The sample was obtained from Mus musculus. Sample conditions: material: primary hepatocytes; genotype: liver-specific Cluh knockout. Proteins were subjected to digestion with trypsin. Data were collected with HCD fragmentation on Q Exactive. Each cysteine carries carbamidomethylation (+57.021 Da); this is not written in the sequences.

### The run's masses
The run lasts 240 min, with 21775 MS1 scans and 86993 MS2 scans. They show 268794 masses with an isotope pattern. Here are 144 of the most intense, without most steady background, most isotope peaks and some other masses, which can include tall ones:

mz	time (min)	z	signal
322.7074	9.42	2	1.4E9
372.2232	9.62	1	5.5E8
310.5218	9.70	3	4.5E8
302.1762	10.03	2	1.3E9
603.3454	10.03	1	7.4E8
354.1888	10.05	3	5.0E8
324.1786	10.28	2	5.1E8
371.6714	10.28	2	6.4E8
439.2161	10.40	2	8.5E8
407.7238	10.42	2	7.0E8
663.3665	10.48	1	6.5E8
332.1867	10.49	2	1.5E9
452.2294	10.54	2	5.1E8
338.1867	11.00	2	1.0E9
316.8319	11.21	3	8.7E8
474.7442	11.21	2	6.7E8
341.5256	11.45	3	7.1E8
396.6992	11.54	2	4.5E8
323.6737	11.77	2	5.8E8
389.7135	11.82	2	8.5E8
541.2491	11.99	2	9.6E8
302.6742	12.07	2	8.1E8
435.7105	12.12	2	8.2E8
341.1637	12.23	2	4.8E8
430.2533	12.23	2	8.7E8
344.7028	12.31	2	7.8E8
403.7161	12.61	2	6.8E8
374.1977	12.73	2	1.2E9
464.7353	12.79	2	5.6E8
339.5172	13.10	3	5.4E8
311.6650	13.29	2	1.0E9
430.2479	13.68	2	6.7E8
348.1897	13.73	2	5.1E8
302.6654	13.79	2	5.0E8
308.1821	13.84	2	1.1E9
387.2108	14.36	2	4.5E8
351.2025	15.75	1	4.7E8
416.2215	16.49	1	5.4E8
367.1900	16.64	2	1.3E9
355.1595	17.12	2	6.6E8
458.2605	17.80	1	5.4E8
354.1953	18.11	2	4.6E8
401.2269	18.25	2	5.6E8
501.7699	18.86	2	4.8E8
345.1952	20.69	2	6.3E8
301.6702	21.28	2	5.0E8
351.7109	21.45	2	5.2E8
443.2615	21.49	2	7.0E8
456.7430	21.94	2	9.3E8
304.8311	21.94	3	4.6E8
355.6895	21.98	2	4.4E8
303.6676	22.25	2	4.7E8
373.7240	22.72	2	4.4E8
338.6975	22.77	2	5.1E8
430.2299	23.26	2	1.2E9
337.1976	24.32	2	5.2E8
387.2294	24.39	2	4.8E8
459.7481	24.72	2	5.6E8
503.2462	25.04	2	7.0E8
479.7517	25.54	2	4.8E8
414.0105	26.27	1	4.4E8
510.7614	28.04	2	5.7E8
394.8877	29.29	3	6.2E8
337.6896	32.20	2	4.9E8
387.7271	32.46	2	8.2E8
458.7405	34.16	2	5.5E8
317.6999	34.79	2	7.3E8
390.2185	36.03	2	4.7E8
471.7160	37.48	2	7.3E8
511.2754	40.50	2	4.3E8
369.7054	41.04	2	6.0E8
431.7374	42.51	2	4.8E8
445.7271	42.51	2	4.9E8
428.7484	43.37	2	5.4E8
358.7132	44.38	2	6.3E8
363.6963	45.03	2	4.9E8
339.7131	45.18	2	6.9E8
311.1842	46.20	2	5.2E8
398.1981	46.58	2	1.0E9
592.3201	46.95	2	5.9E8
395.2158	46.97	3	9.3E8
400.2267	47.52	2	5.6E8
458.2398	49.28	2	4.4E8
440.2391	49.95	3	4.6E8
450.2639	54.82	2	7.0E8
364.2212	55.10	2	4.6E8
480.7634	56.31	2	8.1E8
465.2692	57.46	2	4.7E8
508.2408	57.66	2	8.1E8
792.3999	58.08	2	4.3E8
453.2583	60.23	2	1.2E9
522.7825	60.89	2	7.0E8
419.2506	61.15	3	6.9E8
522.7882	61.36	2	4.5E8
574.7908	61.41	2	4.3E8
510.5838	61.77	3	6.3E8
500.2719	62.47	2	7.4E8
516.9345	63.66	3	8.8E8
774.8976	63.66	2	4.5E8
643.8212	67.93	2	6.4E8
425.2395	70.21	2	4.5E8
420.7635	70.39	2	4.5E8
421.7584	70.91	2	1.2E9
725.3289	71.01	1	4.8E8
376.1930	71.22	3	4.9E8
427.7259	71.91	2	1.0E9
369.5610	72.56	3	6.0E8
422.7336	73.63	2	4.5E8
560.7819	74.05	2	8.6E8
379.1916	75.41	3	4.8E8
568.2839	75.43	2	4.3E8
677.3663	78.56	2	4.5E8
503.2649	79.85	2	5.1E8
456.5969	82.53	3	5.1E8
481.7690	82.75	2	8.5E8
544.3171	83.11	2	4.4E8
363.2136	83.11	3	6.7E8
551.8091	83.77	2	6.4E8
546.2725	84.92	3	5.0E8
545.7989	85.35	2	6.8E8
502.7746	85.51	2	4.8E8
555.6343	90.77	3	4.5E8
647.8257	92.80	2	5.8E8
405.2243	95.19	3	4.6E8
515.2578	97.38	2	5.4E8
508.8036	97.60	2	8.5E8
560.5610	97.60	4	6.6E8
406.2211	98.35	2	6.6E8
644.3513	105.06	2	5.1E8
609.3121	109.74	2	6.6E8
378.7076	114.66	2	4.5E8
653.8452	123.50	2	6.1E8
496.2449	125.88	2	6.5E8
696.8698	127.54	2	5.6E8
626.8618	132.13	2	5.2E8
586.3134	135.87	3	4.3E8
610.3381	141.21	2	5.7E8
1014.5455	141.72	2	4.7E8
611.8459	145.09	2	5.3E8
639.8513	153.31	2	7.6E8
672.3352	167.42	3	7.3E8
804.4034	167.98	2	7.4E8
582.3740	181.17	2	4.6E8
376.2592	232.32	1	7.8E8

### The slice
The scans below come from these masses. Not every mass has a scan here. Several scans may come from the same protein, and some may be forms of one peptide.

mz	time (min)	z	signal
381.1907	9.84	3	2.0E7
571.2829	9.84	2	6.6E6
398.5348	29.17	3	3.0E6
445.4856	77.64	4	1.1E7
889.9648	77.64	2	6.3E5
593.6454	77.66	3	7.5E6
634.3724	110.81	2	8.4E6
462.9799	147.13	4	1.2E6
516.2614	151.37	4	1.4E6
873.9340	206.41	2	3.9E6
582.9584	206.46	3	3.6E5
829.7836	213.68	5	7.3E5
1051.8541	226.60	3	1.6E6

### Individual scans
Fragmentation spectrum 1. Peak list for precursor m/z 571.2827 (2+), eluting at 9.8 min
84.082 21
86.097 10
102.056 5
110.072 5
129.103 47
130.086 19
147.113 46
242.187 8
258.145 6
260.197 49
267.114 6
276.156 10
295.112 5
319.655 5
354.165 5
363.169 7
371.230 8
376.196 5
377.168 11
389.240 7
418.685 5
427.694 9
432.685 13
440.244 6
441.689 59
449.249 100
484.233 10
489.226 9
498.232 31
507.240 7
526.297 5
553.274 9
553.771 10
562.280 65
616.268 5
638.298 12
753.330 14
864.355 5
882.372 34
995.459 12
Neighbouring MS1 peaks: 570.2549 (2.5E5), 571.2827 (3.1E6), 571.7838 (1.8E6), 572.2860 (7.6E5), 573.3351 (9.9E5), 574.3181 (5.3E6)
Leading candidate: EDSRQHELK (confident)
Protein: Alpha-mannosidase 2 (Man2a1, P27046)
What each peak is: 449.249 = y7²⁺ | 562.280 = prec-H2O²⁺ | 441.689 = b7²⁺ | 260.197 = y2 | 129.103 = y1-H2O | 147.113 = y1 | 882.372 = b7 | 498.232 = b8²⁺ | 84.082 = imm. K-NH3 | 130.086 = y1-NH3 | 753.330 = b6 | 432.685 = b7-H2O²⁺ | 995.459 = b8 | 377.168 = b6²⁺ | 86.097 = imm. L/I | 489.226 = b8-H2O²⁺ | 242.187 = y2-H2O | 371.230 = y3-H2O | 389.240 = y3 | 440.244 = y7-H2O²⁺ | 102.056 = a1 | 526.297 = y4 | 864.355 = b7-H2O | 110.072 = imm. H | 616.268 = b5

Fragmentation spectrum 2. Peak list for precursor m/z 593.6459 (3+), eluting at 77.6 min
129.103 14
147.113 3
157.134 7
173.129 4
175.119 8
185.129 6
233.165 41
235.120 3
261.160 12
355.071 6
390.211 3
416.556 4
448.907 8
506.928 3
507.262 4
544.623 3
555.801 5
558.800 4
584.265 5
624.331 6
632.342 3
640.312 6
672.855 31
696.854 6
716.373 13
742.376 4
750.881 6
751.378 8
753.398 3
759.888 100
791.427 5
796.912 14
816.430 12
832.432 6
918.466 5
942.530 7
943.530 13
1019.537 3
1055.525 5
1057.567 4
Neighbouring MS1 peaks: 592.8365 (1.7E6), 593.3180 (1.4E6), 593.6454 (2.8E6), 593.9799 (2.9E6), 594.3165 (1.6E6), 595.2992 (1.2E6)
Leading candidate: FLSSPHYTTLTEARR (confident)
Protein: Alpha-mannosidase 2 (Man2a1, P27046)
What each peak is: 759.888 = y13²⁺ | 233.165 = a2 | 672.855 = y11²⁺ | 716.373 = y12²⁺ | 816.430 = y14²⁺ | 261.160 = b2 | 175.119 = y1 | 751.378 = y13-NH3²⁺ | 624.331 = y10²⁺ | 750.881 = y13-H2O²⁺ | 555.801 = y9²⁺ | 507.262 = y13³⁺+i | 235.120 = internal PH | 506.928 = y13³⁺ | 544.623 = y14³⁺

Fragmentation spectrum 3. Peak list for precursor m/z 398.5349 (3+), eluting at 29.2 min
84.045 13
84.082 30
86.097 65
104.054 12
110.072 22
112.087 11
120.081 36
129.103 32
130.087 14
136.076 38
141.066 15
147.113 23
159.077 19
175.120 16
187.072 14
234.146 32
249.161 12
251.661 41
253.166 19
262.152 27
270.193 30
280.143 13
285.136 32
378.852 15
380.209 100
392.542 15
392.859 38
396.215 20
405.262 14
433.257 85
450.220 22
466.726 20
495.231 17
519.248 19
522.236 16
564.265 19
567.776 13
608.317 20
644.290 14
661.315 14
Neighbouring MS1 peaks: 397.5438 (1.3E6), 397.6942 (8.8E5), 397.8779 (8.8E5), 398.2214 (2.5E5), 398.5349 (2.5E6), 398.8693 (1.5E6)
Leading candidate: RMDRIMESR (confident)
Protein: Alpha-mannosidase 2 (Man2a1, P27046)
What each peak is: 86.097 = imm. L/I | 392.859 = prec-NH3³⁺ | 262.152 = y2 | 466.726 = b7²⁺ | 396.215 = y6²⁺ | 519.248 = y8²⁺ | 175.120 = y1 | 522.236 = y4 | 84.045 = imm. E-H2O | 280.143 = b4²⁺ | 104.054 = imm. M | 112.087 = imm. R-NH3
Further peaks fit a co-eluting peptide: LRYPPNSESK (3+, m/z 397.54): 147.113 = y1 | 234.146 = y2 | 270.193 = b2 | 433.257 = b3 | 450.220 = y4 | 564.265 = y5 | 661.315 = y6

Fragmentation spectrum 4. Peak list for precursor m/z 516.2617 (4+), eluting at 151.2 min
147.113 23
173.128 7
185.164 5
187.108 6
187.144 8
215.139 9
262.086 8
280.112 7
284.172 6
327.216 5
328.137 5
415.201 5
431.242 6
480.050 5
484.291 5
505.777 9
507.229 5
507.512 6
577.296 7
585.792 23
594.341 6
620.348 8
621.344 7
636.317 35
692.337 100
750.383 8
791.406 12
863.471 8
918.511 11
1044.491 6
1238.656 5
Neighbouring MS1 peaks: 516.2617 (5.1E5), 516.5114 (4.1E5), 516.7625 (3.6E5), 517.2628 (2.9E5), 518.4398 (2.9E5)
Leading candidate: GRIYSDVTCFLEHVTHK (confident)
Protein: Alpha-mannosidase 2 (Man2a1, P27046)
What each peak is: 692.337 = b6 | 636.317 = y10²⁺ | 147.113 = y1 | 585.792 = y9²⁺ | 791.406 = b7 | 505.777 = y8²⁺ | 863.471 = y7 | 262.086 = internal TC | 750.383 = y6 | 621.344 = y5 | 284.172 = y2 | 484.291 = y4 | 327.216 = b3

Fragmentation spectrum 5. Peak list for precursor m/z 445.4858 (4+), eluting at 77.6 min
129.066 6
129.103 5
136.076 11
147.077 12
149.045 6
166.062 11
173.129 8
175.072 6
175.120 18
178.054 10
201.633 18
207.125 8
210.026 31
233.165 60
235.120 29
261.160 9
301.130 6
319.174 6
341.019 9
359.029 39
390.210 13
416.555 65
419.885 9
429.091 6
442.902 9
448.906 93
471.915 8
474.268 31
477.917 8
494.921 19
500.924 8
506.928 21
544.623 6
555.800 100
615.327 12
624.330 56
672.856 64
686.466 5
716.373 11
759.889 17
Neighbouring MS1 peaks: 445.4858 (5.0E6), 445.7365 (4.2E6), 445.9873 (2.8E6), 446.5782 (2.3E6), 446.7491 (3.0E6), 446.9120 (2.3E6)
Same neutral mass as scan 2, at another charge and at about the same time. Shared peaks include scan 2's y1, y9²⁺, y10²⁺, y11²⁺, y12²⁺, y13²⁺, y13³⁺ and y14³⁺.
Leading candidate: FLSSPHYTTLTEARR (confident)
Protein: Alpha-mannosidase 2 (Man2a1, P27046)
What each peak is: 555.800 = y9²⁺ | 448.906 = y11³⁺ | 416.555 = y10³⁺ | 672.856 = y11²⁺ | 233.165 = a2 | 624.330 = y10²⁺ | 474.268 = y8²⁺ | 235.120 = internal PH | 506.928 = y13³⁺ | 175.120 = y1 | 201.633 = y3²⁺ | 759.889 = y13²⁺ | 615.327 = y5-NH3 | 147.077 = internal SS-CO | 136.076 = imm. Y | 716.373 = y12²⁺ | 261.160 = b2 | 207.125 = internal PH-CO | 477.917 = y12³⁺ | 544.623 = y14³⁺ | 175.072 = internal SS | 301.130 = internal HY

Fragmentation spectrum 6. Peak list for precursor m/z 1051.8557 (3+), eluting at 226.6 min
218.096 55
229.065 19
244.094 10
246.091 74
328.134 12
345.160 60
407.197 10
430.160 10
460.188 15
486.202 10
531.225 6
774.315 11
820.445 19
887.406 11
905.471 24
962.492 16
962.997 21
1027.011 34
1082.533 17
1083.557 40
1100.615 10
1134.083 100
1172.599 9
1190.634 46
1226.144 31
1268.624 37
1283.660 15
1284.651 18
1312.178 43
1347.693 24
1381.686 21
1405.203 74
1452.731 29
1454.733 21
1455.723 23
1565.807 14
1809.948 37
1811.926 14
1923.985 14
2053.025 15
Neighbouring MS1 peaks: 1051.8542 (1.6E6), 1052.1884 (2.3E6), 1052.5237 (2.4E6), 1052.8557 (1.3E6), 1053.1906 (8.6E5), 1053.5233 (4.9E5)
Leading candidate: NMVDAGDAITIENPFLAIWFDRSGLMEK (confident)
Protein: Alpha-mannosidase 2 (Man2a1, P27046)
What each peak is: 1134.083 = y19²⁺ | 246.091 = b2 | 1405.203 = y25²⁺ | 345.160 = b3 | 218.096 = a2 | 1190.634 = y20²⁺ | 1312.178 = y23²⁺ | 1083.557 = y18²⁺ | 1268.624 = y10 | 1809.948 = y15 | 1027.011 = y17²⁺ | 1226.144 = y21²⁺ | 1452.731 = y12 | 1347.693 = y24²⁺ | 905.471 = y15²⁺ | 962.997 = y16²⁺+i | 1454.733 = y26²⁺ | 1381.686 = y11 | 229.065 = b2-NH3 | 820.445 = y7 | 1082.533 = y9 | 962.492 = y16²⁺ | 460.188 = b4 | 1283.660 = y22²⁺ | 2053.025 = y17 | 1923.985 = y16 | 1565.807 = y13 | 328.134 = b3-NH3 | 887.406 = b9 | 774.315 = b8 | 407.197 = y3 | 244.094 = internal EN | 531.225 = b5

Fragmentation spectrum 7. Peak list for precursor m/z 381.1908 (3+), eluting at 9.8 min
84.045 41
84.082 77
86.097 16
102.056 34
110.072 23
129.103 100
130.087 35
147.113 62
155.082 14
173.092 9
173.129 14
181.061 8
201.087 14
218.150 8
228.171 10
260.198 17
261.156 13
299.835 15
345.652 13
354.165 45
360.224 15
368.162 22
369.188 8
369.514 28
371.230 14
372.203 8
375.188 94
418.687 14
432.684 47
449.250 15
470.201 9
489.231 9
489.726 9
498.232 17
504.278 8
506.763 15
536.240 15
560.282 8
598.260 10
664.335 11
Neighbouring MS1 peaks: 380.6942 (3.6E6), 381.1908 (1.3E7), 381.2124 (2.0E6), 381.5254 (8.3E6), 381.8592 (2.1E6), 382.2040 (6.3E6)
The same neutral mass as scan 1, in a different charge state and at about the same time. Recurring here: that scan's b8²⁺, y1, y2 and y7²⁺.
Leading candidate: EDSRQHELK (confident)
Protein: Alpha-mannosidase 2 (Man2a1, P27046)
What each peak is: 129.103 = y1-H2O | 375.188 = prec-H2O³⁺ | 84.082 = imm. K-NH3 | 147.113 = y1 | 432.684 = b7-H2O²⁺ | 84.045 = imm. E-H2O | 130.087 = y1-NH3 | 102.056 = a1 | 110.072 = imm. H | 368.162 = b6-H2O²⁺ | 498.232 = b8²⁺ | 260.198 = y2 | 86.097 = imm. L/I | 449.250 = y7²⁺ | 506.763 = y8²⁺ | 299.835 = y7³⁺ | 371.230 = y3-H2O | 598.260 = b5-H2O | 489.231 = b8-H2O²⁺ | 470.201 = b4-H2O

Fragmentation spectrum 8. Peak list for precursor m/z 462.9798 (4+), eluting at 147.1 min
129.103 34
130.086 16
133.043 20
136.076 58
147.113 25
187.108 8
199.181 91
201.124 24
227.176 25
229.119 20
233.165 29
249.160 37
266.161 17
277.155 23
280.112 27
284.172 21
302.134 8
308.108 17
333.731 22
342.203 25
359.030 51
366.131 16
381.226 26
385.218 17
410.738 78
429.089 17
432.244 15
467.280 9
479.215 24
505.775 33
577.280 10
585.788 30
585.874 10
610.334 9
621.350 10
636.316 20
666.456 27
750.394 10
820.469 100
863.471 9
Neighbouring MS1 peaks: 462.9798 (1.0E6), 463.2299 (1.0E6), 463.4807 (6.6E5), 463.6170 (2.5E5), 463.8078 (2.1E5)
Against scan 4, this peptide measures about 213.13 Da lighter. Shared peaks include scan 4's y1, y2, y5, y6, y7, y8²⁺, y9²⁺ and y10²⁺. Shifted by that mass: that scan's b6 to 479.215 (b4 here).
Leading candidate: IYSDVTCFLEHVTHK (confident)
Protein: Alpha-mannosidase 2 (Man2a1, P27046)
What each peak is: 136.076 = imm. Y | 249.160 = a2 | 129.103 = y1-H2O | 505.775 = y8²⁺ | 585.788 = y9²⁺ | 147.113 = y1 | 479.215 = b4 | 277.155 = b2 | 284.172 = y2 | 636.316 = y10²⁺ | 133.043 = imm. C(cam) | 266.161 = y2-H2O | 385.218 = y3 | 130.086 = y1-NH3 | 366.131 = internal YSD | 432.244 = y7²⁺ | 577.280 = y9-NH3²⁺ | 621.350 = y5 | 750.394 = y6 | 863.471 = y7 | 302.134 = internal SDV

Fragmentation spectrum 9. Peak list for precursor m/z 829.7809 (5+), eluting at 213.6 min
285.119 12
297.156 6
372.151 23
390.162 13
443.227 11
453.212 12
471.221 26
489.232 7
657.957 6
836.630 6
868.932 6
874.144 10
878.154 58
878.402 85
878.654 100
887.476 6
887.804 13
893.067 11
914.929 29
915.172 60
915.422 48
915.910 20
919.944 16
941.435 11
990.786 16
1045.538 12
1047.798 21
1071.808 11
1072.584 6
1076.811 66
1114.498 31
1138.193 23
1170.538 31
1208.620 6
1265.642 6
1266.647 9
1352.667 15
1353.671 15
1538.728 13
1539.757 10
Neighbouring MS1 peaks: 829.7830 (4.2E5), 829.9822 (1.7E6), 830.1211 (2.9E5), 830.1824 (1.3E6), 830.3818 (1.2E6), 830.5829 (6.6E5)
Leading candidate: SSQSVFPALSGDFFTYADRDDHYWSGYFTSRPFYK (fairly confident)
Protein: Alpha-mannosidase 2 (Man2a1, P27046)
What each peak is: 1076.811 = y26³⁺ | 1170.538 = y18²⁺ | 1114.498 = y27³⁺ | 471.221 = b5-H2O | 1138.193 = y28³⁺ | 372.151 = b4-H2O | 1047.798 = y25³⁺ | 919.944 = y14²⁺ | 1353.671 = y11+i | 1352.667 = y11 | 1538.728 = y12 | 390.162 = b4 | 1045.538 = y8 | 285.119 = b3-H2O | 941.435 = y22³⁺ | 1266.647 = y10+i | 489.232 = b5 | 1265.642 = y10 | 1208.620 = y9

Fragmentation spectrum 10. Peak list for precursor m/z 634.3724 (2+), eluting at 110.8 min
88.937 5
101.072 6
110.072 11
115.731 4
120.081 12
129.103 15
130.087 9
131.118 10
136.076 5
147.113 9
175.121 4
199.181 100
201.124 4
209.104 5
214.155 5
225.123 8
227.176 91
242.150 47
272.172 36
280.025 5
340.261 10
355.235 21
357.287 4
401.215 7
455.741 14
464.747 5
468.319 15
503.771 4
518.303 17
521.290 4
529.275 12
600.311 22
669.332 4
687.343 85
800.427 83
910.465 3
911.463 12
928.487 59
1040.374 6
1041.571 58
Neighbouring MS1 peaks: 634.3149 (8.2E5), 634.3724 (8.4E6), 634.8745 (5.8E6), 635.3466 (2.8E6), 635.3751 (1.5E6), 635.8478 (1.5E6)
Leading candidate: IIIQLSAQEPR (confident)
Protein: Alpha-mannosidase 2 (Man2a1, P27046)
What each peak is: 199.181 = a2 | 227.176 = b2 | 687.343 = y6 | 800.427 = y7 | 928.487 = y8 | 1041.571 = y9 | 242.150 = internal IQ | 272.172 = y2 | 600.311 = y5 | 355.235 = internal IIQ | 468.319 = b4 | 455.741 = y8-H2O²⁺ | 529.275 = y4 | 911.463 = y8-NH3 | 340.261 = b3 | 401.215 = y3 | 101.072 = imm. Q | 464.747 = y8²⁺ | 214.155 = internal IQ-CO | 669.332 = y6-H2O | 521.290 = y9²⁺ | 175.121 = y1 | 201.124 = internal LS

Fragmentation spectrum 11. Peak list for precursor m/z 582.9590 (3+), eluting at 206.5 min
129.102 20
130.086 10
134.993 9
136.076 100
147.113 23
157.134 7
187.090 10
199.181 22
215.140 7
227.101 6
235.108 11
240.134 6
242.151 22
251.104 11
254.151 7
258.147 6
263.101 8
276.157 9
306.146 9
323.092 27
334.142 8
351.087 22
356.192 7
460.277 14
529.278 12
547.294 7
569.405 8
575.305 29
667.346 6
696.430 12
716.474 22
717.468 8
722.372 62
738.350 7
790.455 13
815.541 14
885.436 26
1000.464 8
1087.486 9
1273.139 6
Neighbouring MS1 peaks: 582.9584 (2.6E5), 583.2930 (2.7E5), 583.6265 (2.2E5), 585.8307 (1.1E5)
Leading candidate: IQFGTLSDYFDALEK (confident)
Protein: Alpha-mannosidase 2 (Man2a1, P27046)
What each peak is: 136.076 = imm. Y | 722.372 = y6 | 575.305 = y5 | 885.436 = y7 | 147.113 = y1 | 242.151 = b2 | 129.102 = y1-H2O | 460.277 = y4 | 529.278 = b5-H2O | 235.108 = internal FD-CO | 130.086 = y1-NH3 | 276.157 = y2 | 306.146 = internal FGT | 1087.486 = y9 | 263.101 = internal FD | 1000.464 = y8 | 334.142 = internal FDA | 547.294 = b5 | 215.140 = internal TL | 258.147 = y2-H2O

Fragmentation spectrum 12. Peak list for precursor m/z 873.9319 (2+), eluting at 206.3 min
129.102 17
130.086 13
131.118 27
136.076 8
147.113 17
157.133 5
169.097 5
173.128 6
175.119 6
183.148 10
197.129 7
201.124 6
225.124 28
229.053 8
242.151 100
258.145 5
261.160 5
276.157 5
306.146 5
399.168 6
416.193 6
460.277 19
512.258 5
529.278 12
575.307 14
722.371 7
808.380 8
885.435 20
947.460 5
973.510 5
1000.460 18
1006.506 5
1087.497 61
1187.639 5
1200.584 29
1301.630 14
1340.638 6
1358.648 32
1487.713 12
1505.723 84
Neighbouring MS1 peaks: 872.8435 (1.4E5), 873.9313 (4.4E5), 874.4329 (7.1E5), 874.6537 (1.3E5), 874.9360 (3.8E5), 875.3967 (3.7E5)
Same neutral mass as scan 11, in a different charge state and at about the same time. Recurring here: scan 11's y1, y2, y4, y5, y6, y7, y8 and y9.
Leading candidate: IQFGTLSDYFDALEK (confident)
Protein: Alpha-mannosidase 2 (Man2a1, P27046)
What each peak is: 242.151 = b2 | 1505.723 = y13 | 1087.497 = y9 | 1358.648 = b12 | 1200.584 = y10 | 225.124 = b2-NH3 | 885.435 = y7 | 460.277 = y4 | 1000.460 = y8 | 129.102 = y1-H2O | 147.113 = y1 | 1301.630 = y11 | 575.307 = y5 | 130.086 = y1-NH3 | 1487.713 = y13-H2O | 529.278 = b5-H2O | 136.076 = imm. Y | 808.380 = y14-H2O²⁺ | 722.371 = y6 | 173.128 = internal LS-CO | 1340.638 = b12-H2O | 201.124 = internal LS | 258.145 = y2-H2O | 276.157 = y2 | 306.146 = internal FGT

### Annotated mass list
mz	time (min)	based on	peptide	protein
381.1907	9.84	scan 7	EDSRQHELK	Man2a1
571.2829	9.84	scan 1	EDSRQHELK	Man2a1
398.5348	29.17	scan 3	RMDRIMESR	Man2a1
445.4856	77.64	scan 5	FLSSPHYTTLTEARR	Man2a1
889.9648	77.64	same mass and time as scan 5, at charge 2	FLSSPHYTTLTEARR	Man2a1
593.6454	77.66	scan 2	FLSSPHYTTLTEARR	Man2a1
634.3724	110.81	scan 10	IIIQLSAQEPR	Man2a1
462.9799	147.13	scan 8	IYSDVTCFLEHVTHK	Man2a1
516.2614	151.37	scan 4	GRIYSDVTCFLEHVTHK	Man2a1
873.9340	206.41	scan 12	IQFGTLSDYFDALEK	Man2a1
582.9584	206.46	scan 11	IQFGTLSDYFDALEK	Man2a1
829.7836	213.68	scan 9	SSQSVFPALSGDFFTYADRDDHYWSGYFTSRPFYK	Man2a1
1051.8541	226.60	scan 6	NMVDAGDAITIENPFLAIWFDRSGLMEK	Man2a1

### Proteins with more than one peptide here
- Scans 1, 2, 3, 4, 5, 6, 7, 8, 9, 10, 11 and 12: 9 peptides of Alpha-mannosidase 2 (Man2a1, P27046). These scans cover residues 458-472, 480-523, 546-560, 638-648, 751-778, 783-791 and 833-849 of its 1150 residues.